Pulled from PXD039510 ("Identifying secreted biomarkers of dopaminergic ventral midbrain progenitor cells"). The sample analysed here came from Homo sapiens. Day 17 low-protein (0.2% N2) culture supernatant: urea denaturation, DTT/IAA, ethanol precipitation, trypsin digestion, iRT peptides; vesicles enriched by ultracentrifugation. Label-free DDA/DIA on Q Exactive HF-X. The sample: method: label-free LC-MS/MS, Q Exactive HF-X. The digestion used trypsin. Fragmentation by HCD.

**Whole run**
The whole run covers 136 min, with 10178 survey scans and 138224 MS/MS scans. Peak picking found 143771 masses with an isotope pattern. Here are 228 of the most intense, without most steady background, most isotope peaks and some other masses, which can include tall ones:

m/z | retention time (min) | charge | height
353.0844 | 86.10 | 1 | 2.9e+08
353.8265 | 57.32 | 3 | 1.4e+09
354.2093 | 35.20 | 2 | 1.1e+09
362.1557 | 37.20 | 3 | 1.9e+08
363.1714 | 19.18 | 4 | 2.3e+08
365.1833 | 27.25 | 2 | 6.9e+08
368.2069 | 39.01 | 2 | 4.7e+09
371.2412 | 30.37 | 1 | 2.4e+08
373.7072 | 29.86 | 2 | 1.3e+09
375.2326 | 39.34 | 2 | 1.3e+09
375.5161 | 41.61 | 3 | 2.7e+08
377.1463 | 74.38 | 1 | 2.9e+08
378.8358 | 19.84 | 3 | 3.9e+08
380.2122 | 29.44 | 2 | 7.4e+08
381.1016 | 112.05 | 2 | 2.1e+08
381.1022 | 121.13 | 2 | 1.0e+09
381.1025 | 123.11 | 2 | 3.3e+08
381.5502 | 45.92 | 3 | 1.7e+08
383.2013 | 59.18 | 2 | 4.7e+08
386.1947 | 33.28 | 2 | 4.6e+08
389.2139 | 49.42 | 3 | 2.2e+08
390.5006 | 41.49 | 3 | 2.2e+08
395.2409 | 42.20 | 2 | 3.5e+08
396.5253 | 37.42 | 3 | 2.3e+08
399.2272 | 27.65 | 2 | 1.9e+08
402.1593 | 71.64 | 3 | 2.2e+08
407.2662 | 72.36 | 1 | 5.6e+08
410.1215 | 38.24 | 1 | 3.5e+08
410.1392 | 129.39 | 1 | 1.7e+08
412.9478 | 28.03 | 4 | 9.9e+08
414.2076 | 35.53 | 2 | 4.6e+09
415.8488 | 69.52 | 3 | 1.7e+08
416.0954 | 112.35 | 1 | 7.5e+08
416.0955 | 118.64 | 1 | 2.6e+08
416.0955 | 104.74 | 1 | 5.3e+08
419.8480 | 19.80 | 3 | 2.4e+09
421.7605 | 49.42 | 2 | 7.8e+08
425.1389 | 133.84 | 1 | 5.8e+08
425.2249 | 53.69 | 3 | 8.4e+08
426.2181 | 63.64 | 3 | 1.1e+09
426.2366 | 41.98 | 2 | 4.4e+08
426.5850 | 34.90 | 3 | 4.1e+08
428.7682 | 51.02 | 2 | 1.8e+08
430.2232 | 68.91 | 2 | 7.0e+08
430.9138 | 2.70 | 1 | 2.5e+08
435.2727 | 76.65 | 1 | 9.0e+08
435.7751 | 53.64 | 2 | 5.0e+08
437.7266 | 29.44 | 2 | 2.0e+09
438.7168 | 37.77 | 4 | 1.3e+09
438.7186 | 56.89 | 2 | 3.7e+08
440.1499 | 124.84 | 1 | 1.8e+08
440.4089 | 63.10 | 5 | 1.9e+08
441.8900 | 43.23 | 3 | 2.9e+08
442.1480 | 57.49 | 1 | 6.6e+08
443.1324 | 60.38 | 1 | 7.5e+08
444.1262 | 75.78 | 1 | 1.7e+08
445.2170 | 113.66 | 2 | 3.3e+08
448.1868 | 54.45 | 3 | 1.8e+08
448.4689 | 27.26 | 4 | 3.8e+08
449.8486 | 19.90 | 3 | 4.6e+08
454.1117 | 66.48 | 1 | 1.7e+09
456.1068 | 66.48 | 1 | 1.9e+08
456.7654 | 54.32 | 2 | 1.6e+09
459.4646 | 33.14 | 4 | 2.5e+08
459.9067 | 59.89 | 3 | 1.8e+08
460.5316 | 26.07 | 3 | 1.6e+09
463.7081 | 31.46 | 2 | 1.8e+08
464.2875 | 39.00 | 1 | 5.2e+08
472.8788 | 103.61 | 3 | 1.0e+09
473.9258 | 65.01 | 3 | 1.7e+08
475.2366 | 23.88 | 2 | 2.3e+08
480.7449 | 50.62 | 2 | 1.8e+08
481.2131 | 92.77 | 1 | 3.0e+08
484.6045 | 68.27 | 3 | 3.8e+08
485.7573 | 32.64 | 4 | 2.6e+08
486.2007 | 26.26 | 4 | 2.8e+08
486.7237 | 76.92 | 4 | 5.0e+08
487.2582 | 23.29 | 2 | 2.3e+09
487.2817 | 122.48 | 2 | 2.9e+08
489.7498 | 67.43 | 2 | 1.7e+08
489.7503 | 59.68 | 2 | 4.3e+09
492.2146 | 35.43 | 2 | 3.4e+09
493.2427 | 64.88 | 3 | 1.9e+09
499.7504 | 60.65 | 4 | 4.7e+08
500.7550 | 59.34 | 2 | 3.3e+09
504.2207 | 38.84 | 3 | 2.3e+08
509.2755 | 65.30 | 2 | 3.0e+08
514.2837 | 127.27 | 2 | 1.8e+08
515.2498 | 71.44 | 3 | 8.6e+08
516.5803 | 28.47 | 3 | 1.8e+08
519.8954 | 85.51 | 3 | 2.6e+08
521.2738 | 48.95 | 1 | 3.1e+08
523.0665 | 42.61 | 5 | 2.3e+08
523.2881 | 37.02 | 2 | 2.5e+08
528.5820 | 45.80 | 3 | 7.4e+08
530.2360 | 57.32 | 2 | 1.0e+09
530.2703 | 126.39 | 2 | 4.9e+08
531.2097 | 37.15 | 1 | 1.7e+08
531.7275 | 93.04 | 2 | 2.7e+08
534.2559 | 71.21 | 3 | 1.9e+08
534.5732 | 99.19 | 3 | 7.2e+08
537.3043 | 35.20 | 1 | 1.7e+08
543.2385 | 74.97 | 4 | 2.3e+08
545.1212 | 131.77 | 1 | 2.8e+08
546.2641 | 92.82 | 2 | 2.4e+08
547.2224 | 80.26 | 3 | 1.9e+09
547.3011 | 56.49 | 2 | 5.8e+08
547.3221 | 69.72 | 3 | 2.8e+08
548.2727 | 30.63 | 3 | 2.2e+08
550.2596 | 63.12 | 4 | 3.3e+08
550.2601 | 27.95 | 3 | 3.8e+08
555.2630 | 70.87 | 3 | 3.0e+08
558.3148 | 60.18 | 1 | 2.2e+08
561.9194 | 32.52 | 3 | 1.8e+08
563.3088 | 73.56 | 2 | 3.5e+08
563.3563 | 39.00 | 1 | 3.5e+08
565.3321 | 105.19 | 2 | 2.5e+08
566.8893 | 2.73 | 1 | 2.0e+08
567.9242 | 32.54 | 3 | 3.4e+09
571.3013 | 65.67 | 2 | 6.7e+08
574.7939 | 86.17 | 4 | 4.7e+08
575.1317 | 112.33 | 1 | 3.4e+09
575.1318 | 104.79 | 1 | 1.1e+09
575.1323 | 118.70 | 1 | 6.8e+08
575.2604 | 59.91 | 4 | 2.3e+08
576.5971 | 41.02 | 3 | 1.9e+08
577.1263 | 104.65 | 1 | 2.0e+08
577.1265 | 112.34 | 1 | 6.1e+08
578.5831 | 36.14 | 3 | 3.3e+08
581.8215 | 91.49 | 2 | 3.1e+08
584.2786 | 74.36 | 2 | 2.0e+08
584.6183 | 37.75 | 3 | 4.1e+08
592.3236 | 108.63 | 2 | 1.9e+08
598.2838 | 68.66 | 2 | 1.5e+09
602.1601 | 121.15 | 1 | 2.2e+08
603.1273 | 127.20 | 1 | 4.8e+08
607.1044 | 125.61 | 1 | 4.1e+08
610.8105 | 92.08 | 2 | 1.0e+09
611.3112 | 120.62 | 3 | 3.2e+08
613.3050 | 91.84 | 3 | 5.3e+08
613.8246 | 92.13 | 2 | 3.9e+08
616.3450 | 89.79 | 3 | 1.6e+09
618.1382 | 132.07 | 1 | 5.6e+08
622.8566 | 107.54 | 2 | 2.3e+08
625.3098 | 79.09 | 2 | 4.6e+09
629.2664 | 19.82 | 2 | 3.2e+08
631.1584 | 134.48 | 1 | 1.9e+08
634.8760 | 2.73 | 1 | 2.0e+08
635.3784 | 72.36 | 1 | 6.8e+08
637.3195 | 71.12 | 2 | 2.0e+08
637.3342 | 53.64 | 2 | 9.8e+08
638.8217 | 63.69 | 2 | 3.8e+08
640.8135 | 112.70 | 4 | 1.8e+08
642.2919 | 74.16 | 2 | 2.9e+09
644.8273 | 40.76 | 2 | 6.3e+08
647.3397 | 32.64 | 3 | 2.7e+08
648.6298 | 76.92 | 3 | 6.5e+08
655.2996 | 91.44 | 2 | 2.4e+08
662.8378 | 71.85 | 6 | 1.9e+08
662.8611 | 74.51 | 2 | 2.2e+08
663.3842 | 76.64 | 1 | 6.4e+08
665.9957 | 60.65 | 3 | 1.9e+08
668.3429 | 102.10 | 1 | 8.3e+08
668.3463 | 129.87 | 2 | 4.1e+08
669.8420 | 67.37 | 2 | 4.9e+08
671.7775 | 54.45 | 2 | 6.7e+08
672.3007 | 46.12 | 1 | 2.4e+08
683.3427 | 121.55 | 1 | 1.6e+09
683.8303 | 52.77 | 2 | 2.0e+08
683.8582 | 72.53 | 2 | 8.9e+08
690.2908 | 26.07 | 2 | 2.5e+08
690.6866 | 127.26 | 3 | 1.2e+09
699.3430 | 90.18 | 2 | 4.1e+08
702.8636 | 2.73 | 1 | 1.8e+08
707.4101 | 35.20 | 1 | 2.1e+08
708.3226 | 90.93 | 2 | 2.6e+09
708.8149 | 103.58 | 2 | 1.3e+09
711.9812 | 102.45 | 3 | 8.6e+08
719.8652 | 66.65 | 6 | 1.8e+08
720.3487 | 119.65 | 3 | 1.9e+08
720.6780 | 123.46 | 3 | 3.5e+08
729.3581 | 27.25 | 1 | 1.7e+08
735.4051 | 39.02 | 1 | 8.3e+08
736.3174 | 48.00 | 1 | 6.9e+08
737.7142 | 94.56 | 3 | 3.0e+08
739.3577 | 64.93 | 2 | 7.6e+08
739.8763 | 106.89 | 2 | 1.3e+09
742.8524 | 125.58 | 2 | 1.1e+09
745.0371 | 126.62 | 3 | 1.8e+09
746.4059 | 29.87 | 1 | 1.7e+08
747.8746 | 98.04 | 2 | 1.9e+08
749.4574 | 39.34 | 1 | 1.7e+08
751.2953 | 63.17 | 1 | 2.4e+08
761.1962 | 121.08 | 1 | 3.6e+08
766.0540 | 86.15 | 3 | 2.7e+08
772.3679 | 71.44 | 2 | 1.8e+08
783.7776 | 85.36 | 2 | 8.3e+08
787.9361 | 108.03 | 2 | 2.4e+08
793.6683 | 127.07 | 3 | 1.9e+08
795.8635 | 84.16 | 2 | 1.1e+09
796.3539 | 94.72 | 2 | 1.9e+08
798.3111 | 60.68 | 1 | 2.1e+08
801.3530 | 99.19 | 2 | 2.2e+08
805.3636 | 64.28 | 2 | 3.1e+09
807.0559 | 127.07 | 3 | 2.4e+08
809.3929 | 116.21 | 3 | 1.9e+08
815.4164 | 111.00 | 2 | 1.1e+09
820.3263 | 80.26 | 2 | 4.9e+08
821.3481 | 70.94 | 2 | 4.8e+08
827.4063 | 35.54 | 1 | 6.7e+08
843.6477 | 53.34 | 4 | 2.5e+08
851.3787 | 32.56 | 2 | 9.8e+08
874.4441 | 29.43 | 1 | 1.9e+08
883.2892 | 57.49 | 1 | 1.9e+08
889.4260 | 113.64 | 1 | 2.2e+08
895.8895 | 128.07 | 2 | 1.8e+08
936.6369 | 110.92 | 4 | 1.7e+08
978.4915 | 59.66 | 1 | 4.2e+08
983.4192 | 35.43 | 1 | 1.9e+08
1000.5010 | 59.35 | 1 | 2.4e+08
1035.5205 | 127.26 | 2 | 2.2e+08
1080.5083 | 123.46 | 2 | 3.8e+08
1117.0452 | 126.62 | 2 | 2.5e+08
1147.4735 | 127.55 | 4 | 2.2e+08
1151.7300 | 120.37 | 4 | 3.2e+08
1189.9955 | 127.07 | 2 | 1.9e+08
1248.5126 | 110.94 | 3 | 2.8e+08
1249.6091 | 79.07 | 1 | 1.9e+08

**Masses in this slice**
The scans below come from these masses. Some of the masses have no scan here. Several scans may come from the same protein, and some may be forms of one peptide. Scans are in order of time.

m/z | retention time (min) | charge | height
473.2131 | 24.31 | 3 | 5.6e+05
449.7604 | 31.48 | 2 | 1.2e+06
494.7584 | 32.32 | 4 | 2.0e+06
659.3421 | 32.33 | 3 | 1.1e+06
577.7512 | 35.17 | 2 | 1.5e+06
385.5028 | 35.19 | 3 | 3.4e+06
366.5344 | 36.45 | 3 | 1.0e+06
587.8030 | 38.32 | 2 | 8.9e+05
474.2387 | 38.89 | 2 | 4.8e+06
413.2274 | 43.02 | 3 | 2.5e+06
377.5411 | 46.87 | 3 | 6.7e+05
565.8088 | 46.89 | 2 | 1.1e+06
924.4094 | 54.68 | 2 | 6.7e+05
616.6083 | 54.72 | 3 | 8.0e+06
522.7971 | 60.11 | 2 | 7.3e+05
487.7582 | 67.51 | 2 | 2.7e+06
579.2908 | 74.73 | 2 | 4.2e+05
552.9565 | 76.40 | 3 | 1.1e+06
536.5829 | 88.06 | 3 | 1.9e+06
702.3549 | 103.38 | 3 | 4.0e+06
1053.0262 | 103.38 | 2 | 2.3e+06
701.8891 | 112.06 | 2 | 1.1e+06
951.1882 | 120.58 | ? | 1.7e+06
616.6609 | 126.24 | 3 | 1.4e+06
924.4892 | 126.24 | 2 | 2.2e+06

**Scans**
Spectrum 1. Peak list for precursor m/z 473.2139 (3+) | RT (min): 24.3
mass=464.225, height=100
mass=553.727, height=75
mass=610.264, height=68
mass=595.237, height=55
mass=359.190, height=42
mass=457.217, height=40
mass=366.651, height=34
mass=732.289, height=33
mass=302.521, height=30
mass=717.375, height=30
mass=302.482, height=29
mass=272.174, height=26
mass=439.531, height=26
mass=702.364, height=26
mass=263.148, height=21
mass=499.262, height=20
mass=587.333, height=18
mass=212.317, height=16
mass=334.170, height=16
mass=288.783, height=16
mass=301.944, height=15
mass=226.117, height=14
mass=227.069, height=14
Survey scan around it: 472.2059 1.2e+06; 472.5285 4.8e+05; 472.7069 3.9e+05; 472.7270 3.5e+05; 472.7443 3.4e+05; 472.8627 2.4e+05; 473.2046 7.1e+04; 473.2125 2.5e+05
Assignments: 272.174: y2 +PR, 595.237: y4 +TC[Cysteinyl], 732.289: y5 +H, 366.651: y5 2+, 553.727: y9 2+, 610.264: y10 2+ +L, 439.531: y11 3+ +P
Suggested sequence: TPLGDTTHTC[Cysteinyl]PR [possible, 40%]
Protein: Immunoglobulin heavy constant gamma 3 (IGHG3, P01860), if the peptide is right

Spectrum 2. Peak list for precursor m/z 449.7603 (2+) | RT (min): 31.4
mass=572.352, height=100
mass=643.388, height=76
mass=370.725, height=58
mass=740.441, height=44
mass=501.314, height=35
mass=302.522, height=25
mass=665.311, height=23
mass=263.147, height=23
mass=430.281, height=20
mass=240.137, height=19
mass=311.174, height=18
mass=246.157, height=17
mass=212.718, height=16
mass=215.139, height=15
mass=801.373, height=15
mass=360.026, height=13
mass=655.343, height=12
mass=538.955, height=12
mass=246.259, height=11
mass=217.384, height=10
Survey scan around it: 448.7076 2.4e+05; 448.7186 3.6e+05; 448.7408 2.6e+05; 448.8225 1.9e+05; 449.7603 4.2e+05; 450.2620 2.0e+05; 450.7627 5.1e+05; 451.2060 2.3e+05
Assignments: 246.157: y2 +AR, 430.281: y4 +IA, 501.314: y5 +A, 572.352: y6 +A, 643.388: y7 +A, 740.441: y8 +P, 370.725: y8 2+, 311.174: APAA internal
Suggested sequence: SAPAAAIAAR [confident, 99%]
Protein: Beta-nerve growth factor (NGF, P01138)

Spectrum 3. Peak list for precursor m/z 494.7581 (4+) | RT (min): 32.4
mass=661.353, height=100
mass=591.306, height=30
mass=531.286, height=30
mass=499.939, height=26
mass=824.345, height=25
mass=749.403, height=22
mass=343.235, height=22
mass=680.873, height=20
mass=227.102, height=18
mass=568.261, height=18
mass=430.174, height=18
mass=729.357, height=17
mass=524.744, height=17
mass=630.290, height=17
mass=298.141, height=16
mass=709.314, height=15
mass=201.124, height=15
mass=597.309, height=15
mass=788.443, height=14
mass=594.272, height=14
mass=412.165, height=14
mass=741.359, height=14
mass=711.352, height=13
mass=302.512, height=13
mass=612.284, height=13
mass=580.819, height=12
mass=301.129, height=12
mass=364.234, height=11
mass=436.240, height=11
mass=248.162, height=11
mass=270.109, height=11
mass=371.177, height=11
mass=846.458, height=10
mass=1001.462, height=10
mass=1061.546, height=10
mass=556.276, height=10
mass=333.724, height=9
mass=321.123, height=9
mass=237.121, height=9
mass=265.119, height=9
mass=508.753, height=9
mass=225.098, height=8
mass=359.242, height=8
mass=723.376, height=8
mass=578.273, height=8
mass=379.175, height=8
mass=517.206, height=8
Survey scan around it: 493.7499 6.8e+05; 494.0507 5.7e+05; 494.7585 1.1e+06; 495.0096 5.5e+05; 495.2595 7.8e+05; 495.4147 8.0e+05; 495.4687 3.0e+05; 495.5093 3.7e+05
Assignments: 248.162: y2 +TK, 436.240: y4 +ST, 661.353: y6 +PQ, 846.458: y8 +GK, 1061.546: y10 +SQ, 531.286: y10 2+, 580.819: y11 2+ +V, 680.873: y13 2+ +SL, 749.403: y14 2+ +H, 499.939: y14 3+, 597.309: y16 3+ +EY, 298.141: b3-H2O, 412.165: EYH-H2O internal, 430.174: EYH internal, 517.206: EYHS internal
Suggested sequence: SVEYHSLVSQGKPQSTTK [confident, 99%]
Protein: FRAS1-related extracellular matrix protein 2 (FREM2, Q5SZK8)

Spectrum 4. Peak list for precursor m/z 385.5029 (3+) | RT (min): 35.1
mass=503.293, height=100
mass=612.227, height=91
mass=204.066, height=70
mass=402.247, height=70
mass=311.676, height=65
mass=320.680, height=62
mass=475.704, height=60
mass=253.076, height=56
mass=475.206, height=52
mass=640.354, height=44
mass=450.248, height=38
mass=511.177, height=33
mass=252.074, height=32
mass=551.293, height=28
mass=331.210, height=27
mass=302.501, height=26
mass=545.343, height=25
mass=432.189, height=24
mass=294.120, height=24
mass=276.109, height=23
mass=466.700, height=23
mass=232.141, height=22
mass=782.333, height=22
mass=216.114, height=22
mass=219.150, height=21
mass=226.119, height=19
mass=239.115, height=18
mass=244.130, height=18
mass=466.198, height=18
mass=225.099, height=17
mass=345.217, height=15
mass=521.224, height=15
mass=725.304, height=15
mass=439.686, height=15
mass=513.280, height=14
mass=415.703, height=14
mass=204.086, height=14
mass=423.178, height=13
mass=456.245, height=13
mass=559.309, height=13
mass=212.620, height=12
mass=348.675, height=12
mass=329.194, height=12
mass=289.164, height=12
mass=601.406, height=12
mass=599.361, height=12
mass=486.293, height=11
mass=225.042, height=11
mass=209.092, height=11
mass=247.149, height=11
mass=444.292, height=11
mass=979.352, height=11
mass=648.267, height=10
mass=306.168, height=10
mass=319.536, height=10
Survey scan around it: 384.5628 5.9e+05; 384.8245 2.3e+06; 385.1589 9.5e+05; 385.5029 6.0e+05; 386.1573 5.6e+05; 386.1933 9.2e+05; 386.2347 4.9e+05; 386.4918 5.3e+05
Assignments: 289.164: y2 +NR, 511.177: y3 +C[Cysteinyl], 612.227: y4 +T, 782.333: y6 +GI, 244.130: a3
Suggested sequence: DGVTGITC[Cysteinyl]NR [possible, 40%]
Protein: Netrin-1 (NTN1, O95631) (or a close relative), if the peptide is right

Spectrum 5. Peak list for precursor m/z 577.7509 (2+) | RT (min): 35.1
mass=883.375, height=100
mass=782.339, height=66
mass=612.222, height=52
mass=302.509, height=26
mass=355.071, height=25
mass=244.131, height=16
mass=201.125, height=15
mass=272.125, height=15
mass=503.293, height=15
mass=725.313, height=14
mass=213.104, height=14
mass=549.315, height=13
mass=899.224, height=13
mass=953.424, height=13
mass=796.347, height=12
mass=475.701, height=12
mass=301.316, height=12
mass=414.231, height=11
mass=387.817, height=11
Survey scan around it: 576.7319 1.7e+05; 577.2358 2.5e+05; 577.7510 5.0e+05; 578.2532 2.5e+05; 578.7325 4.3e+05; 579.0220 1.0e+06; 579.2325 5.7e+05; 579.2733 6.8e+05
Assignments: 612.222: y4, 725.313: y5 +I, 782.339: y6 +G, 883.375: y7 +T, 272.125: b3 +DGV, 244.131: a3, 201.125: VT internal
Suggested sequence: DGVTGITC[Cysteinyl]NR [unlikely, 35%]
Protein: Netrin-1 (NTN1, O95631) (or a close relative), if the peptide is right

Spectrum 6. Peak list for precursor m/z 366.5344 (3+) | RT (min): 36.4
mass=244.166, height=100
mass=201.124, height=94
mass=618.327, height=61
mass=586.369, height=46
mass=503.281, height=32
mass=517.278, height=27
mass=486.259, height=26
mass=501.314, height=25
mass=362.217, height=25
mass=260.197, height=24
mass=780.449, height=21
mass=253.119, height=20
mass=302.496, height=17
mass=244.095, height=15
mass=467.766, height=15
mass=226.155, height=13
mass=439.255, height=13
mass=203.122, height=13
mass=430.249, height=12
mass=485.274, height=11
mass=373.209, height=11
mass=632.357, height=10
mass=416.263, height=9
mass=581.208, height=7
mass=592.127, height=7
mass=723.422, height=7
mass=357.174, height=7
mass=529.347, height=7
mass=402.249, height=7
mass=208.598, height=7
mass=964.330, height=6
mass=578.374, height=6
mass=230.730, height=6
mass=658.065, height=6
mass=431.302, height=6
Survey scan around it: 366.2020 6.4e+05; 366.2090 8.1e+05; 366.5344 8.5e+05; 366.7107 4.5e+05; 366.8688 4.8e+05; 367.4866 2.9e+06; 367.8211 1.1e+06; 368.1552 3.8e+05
Assignments: 416.263: y3 +LQR, 529.347: y4 +L, 586.369: y5 +G, 723.422: y6 +H, 362.217: y6 2+, 780.449: y7 +G, 439.255: y8 2+ +P, 467.766: y9 2+ +G
Suggested sequence: YGPGHGLLQR [confident, 99%]
Protein: FRAS1-related extracellular matrix protein 2 (FREM2, Q5SZK8)

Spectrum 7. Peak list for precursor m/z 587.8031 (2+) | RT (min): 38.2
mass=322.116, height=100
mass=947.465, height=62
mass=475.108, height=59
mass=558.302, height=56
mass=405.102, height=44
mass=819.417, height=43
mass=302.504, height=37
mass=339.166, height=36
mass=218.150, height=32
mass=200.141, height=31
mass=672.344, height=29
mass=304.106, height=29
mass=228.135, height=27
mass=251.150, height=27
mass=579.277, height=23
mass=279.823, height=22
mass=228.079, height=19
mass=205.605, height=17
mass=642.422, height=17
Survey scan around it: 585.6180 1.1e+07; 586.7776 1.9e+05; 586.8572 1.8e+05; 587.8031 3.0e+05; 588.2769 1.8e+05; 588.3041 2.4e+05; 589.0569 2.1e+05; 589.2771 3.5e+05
Assignments: 558.302: y5, 672.344: y6 +N, 819.417: y7 +F, 947.465: y8 +Q, 228.135: b2 +QV, 339.166: b3-NH3, 200.141: a2
Suggested sequence: QVQFNPGQTR [probable, 90%]
Protein: FRAS1-related extracellular matrix protein 2 (FREM2, Q5SZK8)

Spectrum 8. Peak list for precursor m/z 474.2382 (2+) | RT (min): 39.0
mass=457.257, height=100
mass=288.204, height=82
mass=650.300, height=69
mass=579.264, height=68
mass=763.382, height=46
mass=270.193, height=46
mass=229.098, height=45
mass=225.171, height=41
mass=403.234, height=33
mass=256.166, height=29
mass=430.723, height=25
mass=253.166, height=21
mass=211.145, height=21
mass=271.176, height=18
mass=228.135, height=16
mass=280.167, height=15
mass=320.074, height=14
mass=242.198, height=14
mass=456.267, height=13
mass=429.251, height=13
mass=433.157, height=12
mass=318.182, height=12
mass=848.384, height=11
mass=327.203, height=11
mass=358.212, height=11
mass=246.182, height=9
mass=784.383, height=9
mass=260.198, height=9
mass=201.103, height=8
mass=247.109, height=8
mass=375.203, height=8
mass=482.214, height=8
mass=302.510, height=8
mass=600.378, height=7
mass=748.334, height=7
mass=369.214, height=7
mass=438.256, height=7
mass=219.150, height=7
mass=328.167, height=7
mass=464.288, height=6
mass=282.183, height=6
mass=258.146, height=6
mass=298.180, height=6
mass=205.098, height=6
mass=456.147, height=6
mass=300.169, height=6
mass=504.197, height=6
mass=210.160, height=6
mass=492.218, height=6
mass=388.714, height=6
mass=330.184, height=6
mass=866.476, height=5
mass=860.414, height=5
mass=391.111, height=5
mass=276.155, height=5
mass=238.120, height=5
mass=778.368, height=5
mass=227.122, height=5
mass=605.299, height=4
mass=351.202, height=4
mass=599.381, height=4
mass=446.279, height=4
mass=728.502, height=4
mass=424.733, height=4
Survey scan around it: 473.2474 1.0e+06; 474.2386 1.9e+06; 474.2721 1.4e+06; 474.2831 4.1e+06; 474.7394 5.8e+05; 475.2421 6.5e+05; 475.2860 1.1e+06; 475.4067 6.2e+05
Assignments: 260.198: y2 +IK, 482.214: y3 +C[Cysteinyl], 579.264: y4 +P, 650.300: y5 +A, 763.382: y6 +I, 430.723: y7 2+ +P, 298.180: b3 +SPI, 369.214: b4 +A, 280.167: b3-H2O, 351.202: b4-H2O, 282.183: PIA internal, 391.111: APC[Cysteinyl] internal, 433.157: PC[Cysteinyl]I internal, 504.197: IAPC[Cysteinyl] internal
Suggested sequence: SPIAPC[Cysteinyl]IK [probable, 90%]
Protein: Netrin-1 (NTN1, O95631)

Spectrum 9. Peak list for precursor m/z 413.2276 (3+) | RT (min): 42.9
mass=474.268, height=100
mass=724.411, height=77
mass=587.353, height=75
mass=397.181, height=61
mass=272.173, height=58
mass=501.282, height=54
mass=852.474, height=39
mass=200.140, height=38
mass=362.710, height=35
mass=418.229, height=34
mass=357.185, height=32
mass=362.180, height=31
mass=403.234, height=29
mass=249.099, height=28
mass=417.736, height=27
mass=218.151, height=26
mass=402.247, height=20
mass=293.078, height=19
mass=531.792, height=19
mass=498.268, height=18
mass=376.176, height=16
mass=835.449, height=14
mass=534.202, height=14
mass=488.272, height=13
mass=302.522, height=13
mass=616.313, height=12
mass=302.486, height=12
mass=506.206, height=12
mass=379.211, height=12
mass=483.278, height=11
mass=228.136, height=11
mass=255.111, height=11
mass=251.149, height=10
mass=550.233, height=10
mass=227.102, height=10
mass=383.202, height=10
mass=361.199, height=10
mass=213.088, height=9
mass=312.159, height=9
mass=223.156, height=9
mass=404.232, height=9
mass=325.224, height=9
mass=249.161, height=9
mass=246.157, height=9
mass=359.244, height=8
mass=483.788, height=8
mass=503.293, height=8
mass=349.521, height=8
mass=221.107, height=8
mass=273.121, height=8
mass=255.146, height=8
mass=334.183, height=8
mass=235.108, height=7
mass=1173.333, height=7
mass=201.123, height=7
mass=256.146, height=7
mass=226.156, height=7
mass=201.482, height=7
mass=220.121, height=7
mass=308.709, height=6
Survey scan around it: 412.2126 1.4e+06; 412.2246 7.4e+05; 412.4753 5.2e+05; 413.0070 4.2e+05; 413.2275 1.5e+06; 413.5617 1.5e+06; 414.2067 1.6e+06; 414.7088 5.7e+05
Assignments: 403.234: y3 +LDR, 474.268: y4 +A, 587.353: y5 +I, 724.411: y6 +H, 362.710: y6 2+, 852.474: y7 +Q, 483.278: y8 2+ +I, 273.121: b3 +GTN, 835.449: b8, 418.229: b8 2+, 417.736: y7-H2O 2+, 531.792: y9-NH3 2+, 255.111: b3-H2O, 379.211: IQH internal
Suggested sequence: GTNIQHIALDR [confident, 99%]
Protein: FRAS1-related extracellular matrix protein 2 (FREM2, Q5SZK8)

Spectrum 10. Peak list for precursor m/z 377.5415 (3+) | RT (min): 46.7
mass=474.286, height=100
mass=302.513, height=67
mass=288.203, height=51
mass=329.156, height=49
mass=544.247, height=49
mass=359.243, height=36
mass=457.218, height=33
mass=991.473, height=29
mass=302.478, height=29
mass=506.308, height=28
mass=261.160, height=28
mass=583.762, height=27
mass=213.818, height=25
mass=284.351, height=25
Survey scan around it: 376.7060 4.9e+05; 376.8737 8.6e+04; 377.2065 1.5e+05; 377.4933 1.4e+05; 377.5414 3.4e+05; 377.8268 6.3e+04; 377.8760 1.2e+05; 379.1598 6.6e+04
Assignments: 288.203: y2 +IR, 474.286: y3 +W, 329.156: b3 +RGD, 457.218: b4 +Q, 544.247: b5 +S
Suggested sequence: RGDQSLWIR [confident, 99%]
Protein: Netrin-1 (NTN1, O95631)

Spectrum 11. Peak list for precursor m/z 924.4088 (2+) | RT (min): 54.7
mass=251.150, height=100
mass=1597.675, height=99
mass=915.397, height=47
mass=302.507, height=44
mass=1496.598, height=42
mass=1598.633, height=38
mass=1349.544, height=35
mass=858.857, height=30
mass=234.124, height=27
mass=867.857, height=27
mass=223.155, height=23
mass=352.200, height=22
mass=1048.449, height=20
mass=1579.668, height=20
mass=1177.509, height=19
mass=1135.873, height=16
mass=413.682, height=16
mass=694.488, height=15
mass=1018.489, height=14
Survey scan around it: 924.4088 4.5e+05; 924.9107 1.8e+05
Assignments: 1048.449: y9, 1177.509: y10 +E, 1349.544: y12 +GD, 1496.598: y13 +F, 1597.675: y14 +T, 867.857: y15 2+ +H, 251.150: b2 +LH, 352.200: b3 +T, 1579.668: y14-H2O, 858.857: y15-H2O 2+, 223.155: a2, 915.397: prec-H2O 2+
Suggested sequence: LHTFGDENEDDSELAR [probable, 90%]
Protein: Netrin-1 (NTN1, O95631)

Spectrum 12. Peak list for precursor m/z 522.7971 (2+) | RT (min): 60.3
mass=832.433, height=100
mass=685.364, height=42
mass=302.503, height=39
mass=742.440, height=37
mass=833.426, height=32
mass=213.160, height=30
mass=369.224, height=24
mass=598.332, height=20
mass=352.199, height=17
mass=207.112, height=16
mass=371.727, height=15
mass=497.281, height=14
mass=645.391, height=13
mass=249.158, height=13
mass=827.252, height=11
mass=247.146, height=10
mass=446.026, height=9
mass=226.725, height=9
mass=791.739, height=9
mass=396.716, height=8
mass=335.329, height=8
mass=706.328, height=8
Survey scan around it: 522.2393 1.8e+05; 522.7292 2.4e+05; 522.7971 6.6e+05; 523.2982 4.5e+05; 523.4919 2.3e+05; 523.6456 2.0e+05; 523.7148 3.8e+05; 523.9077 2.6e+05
Assignments: 369.224: y3 +PPR, 497.281: y4 +Q, 598.332: y5 +T, 685.364: y6 +S, 832.433: y7 +F, 213.160: b2 +VL, 352.199: y3-NH3
Suggested sequence: VLFSTQPPR [confident, 99%]
Protein: Beta-nerve growth factor (NGF, P01138)

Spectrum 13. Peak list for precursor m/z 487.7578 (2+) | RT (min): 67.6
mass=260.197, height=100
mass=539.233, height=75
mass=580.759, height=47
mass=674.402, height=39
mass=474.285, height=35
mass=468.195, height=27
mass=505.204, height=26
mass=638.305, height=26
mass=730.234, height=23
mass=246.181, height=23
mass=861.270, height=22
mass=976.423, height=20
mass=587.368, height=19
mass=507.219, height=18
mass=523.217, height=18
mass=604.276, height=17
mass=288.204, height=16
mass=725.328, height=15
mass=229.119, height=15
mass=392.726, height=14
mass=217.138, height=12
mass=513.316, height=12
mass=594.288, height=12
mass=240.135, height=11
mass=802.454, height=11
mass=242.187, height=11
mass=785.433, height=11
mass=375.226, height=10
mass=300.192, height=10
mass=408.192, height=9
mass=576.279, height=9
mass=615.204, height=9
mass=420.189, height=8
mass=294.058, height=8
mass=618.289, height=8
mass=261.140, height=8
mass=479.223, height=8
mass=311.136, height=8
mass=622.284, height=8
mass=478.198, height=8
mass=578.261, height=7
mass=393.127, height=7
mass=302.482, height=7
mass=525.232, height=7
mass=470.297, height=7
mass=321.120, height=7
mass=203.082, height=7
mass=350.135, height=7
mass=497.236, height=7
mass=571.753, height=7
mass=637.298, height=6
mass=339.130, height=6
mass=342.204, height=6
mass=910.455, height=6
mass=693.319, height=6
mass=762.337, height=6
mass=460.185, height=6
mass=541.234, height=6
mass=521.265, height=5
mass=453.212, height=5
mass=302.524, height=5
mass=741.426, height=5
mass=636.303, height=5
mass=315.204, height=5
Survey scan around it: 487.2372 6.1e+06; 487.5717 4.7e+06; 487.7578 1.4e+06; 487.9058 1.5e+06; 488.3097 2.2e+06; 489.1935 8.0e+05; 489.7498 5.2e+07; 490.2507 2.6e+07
Assignments: 288.204: y2 +IR, 474.285: y3 +W, 587.368: y4 +L, 674.402: y5 +S, 802.454: y6 +Q, 785.433: y6-NH3, 392.726: y6-H2O 2+
Suggested sequence: GDQSLWIR [confident, 99%]
Protein: Netrin-1 (NTN1, O95631)

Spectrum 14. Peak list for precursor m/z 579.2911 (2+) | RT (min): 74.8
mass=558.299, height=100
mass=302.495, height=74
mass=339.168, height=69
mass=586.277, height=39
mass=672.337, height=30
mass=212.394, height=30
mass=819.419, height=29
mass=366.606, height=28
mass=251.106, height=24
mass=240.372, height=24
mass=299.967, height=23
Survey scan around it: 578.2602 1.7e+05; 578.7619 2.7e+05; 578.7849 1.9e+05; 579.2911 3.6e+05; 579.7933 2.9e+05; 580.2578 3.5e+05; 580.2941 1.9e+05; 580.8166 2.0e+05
Against scan 7, this peptide measures about 17.02 Da lighter. Shared peaks include that scan's y5, y6 and y7.
Assignments: 558.299: y5, 672.337: y6 +N, 819.419: y7 +F, 339.168: b3 +[Gln->pyro-Glu]-QVQ
Suggested sequence: [Gln->pyro-Glu]-QVQFNPGQTR [probable, 90%]
Protein: FRAS1-related extracellular matrix protein 2 (FREM2, Q5SZK8)

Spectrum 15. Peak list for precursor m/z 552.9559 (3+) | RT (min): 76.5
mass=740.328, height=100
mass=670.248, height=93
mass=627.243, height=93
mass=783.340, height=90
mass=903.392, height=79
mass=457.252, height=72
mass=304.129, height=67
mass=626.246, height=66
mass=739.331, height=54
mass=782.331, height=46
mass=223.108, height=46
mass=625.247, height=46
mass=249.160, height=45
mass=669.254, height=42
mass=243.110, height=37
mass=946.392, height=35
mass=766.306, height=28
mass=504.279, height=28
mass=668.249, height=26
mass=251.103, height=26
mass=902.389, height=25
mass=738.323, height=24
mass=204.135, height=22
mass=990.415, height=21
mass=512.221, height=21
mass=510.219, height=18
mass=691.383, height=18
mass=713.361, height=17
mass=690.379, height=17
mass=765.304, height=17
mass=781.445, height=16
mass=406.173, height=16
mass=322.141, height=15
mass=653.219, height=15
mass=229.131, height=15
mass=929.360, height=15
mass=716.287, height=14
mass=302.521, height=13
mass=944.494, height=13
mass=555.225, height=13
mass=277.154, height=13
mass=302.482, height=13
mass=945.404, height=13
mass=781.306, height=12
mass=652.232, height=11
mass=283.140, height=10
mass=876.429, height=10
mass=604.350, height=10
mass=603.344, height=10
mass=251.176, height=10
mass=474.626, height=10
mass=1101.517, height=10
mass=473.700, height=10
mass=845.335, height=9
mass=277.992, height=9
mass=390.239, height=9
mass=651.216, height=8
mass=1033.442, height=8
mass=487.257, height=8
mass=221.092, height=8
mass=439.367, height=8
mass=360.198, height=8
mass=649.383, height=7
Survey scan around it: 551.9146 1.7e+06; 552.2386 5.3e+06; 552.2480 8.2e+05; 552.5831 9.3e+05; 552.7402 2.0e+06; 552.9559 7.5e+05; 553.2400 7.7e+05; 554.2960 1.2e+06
Assignments: 360.198: y4, 457.252: y5 +P, 229.131: y5 2+, 944.494: y9, 221.092: b2 +YG, 713.361: b6, 876.429: b7 +Y, 322.141: a3
Suggested sequence: YGELLHYPQVPGGAR [probable, 90%]
Protein: FRAS1-related extracellular matrix protein 2 (FREM2, Q5SZK8)

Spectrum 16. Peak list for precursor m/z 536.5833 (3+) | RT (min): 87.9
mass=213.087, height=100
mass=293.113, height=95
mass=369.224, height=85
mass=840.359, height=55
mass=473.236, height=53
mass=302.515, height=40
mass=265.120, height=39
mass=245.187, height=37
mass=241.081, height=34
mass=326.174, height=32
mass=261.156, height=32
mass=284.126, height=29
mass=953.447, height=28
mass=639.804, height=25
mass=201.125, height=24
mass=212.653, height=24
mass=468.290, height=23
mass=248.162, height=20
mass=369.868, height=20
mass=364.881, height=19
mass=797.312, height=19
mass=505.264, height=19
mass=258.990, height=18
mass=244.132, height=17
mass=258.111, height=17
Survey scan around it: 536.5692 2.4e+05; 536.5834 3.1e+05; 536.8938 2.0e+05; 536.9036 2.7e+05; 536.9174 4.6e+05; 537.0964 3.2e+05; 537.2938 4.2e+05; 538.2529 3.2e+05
Assignments: 248.162: y2 +TK, 505.264: y4 +QE, 840.359: y6 +C[Cysteinyl]L, 953.447: y7 +L, 639.804: y10 2+ +PDI, 244.132: y4-H2O 2+, 241.081: b2-H2O, 284.126: APD internal, 326.174: PDI internal
Suggested sequence: EEAPDILC[Cysteinyl]LQETK [possible, 40%]
Protein: DNA repair nuclease/redox regulator APEX1 (APEX1, P27695), if the peptide is right

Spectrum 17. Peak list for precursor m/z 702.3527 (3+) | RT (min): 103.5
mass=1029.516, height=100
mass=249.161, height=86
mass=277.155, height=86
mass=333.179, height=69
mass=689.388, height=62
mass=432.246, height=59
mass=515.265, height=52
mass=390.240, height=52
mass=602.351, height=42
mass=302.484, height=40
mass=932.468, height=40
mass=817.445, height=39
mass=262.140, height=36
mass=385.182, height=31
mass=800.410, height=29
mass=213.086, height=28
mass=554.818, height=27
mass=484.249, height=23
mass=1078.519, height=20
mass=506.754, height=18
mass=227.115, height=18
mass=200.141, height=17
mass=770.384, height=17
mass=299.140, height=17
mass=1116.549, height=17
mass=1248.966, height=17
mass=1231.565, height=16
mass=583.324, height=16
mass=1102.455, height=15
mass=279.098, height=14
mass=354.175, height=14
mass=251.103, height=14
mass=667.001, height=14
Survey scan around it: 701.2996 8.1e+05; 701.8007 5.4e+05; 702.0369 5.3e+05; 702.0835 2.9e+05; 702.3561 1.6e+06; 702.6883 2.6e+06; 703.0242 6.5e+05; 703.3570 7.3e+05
Assignments: 262.140: y2 +DK, 333.179: y3 +A, 432.246: y4 +V, 602.351: y6 +GI, 689.388: y7 +S, 817.445: y8 +Q, 932.468: y9 +D, 1029.516: y10 +P, 515.265: y10 2+, 1116.549: y11 +S, 1231.565: y12 +D, 277.155: b2 +YL, 390.240: b3 +L, 800.410: y8-NH3, 506.754: y10-NH3 2+, 249.161: a2, 213.086: PD internal
Suggested sequence: YLLLGNAEDSPDQSGIVADK [confident, 99%]
Protein: Netrin-1 (NTN1, O95631)

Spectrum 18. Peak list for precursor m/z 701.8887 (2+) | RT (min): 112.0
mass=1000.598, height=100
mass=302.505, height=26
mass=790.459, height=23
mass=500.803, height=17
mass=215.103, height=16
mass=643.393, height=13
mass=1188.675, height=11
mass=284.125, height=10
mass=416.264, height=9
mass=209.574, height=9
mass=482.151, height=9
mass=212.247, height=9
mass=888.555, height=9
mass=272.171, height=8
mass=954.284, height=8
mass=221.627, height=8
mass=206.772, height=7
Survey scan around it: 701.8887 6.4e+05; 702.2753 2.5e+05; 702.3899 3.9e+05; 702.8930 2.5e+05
Assignments: 416.264: y4, 643.393: y6 +QV, 790.459: y7 +F, 1000.598: y9 +PL, 500.803: y9 2+, 1188.675: y11 +ST, 215.103: b2 +VD, 284.125: b3-H2O
Suggested sequence: VDSTPLFQVALGR [probable, 90%]
Protein: FRAS1-related extracellular matrix protein 2 (FREM2, Q5SZK8)

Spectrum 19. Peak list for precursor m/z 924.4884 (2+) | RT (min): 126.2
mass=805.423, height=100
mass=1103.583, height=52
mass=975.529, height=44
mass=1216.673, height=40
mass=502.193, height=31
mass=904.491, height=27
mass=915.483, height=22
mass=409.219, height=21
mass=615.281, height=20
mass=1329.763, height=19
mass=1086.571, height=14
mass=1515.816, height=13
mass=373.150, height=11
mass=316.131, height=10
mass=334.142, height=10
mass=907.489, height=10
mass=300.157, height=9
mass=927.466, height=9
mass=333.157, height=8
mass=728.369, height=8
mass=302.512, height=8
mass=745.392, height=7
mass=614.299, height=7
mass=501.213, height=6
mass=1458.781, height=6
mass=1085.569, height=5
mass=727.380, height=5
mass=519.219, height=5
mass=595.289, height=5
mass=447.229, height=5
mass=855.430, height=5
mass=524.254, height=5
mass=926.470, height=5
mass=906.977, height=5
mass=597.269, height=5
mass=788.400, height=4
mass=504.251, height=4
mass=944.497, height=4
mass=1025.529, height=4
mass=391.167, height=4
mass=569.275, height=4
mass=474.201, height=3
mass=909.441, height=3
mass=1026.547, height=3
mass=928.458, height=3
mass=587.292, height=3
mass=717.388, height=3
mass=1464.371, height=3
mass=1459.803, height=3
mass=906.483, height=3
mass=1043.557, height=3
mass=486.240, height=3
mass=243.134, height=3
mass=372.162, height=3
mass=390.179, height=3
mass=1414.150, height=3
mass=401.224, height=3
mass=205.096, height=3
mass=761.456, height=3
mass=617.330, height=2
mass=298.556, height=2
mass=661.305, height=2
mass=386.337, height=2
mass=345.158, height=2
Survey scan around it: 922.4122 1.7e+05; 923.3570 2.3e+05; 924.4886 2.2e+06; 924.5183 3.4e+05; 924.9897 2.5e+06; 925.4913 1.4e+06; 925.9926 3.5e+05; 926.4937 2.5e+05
Assignments: 409.219: y3 +SFR, 524.254: y4 +D, 595.289: y5 +A, 805.423: y7 +PL, 904.491: y8 +V, 975.529: y9 +A, 1103.583: y10 +Q, 1216.673: y11 +L, 1329.763: y12 +L, 1458.781: y13 +E, 1515.816: y14 +G, 333.157: b3 +QGF, 390.179: b4 +G, 519.219: b5 +E, 745.392: b7 +LL, 944.497: b9 +QA, 1043.557: b10 +V, 788.400: y7-NH3, 1085.569: y10-H2O, 1086.571: y10-NH3, 316.131: b3-NH3, 372.162: b4-H2O, 373.150: b4-NH3, 501.213: b5-H2O, 502.193: b5-NH3, 614.299: b6-H2O, 615.281: b6-NH3, 727.380: b7-H2O, 728.369: b7-NH3, 855.430: b8-H2O, 926.470: b9-H2O, 927.466: b9-NH3, 1025.529: b10-H2O, 915.483: prec-H2O 2+, 205.096: GF internal, 243.134: EL internal, 300.157: GEL internal, 334.142: FGE internal, 447.229: FGEL internal
Suggested sequence: QGFGELLQAVPLADSFR [confident, 99%]
Protein: DNA repair nuclease/redox regulator APEX1 (APEX1, P27695)

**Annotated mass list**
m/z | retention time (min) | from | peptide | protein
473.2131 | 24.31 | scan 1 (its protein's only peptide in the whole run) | TPLGDTTHTC[Cysteinyl]PR (only a guess) | IGHG3, if the peptide is right (rests on one peptide)
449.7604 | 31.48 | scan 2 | SAPAAAIAAR | NGF
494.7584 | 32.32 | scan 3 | SVEYHSLVSQGKPQSTTK | FREM2
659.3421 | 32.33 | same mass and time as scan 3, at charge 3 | SVEYHSLVSQGKPQSTTK | FREM2
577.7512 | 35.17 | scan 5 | DGVTGITC[Cysteinyl]NR (only a guess) | NTN1 (or a close relative), if the peptide is right
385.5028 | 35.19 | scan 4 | DGVTGITC[Cysteinyl]NR (only a guess) | NTN1 (or a close relative), if the peptide is right
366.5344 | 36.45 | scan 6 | YGPGHGLLQR | FREM2
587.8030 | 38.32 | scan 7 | QVQFNPGQTR | FREM2
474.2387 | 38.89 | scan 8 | SPIAPC[Cysteinyl]IK | NTN1
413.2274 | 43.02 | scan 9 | GTNIQHIALDR | FREM2
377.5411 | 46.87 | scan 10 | RGDQSLWIR | NTN1
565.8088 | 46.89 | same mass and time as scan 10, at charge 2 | RGDQSLWIR | NTN1
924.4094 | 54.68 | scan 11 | LHTFGDENEDDSELAR | NTN1
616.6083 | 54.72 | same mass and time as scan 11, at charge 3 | LHTFGDENEDDSELAR | NTN1
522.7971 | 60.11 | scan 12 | VLFSTQPPR | NGF
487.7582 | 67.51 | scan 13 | GDQSLWIR | NTN1
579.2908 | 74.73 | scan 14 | [Gln->pyro-Glu]-QVQFNPGQTR | FREM2
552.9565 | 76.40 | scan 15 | YGELLHYPQVPGGAR | FREM2
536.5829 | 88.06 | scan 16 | EEAPDILC[Cysteinyl]LQETK (only a guess) | APEX1, if the peptide is right
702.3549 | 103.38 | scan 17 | YLLLGNAEDSPDQSGIVADK | NTN1
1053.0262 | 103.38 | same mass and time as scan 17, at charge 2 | YLLLGNAEDSPDQSGIVADK | NTN1
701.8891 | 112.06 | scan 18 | VDSTPLFQVALGR | FREM2
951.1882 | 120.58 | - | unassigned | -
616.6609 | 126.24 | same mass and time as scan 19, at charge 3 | QGFGELLQAVPLADSFR | APEX1
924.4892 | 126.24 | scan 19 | QGFGELLQAVPLADSFR | APEX1

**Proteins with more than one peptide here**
- Scans 2 and 12: 2 peptides of Beta-nerve growth factor (NGF, P01138). These scans cover residues 53-62 and 87-95 of its 241 residues.
- Scans 3, 6, 7, 9, 14, 15 and 18: 6 peptides of FRAS1-related extracellular matrix protein 2 (FREM2, Q5SZK8). These scans cover residues 230-244, 1345-1354, 1825-1834, 2995-3007, 3031-3048 and 3072-3082 of its 3169 residues.
- Scans 8, 10, 11, 13 and 17: 5 peptides of Netrin-1 (NTN1, O95631). These scans cover residues 254-269, 446-453, 530-538 and 555-574 of its 604 residues. Scans 4 and 5 may belong here too.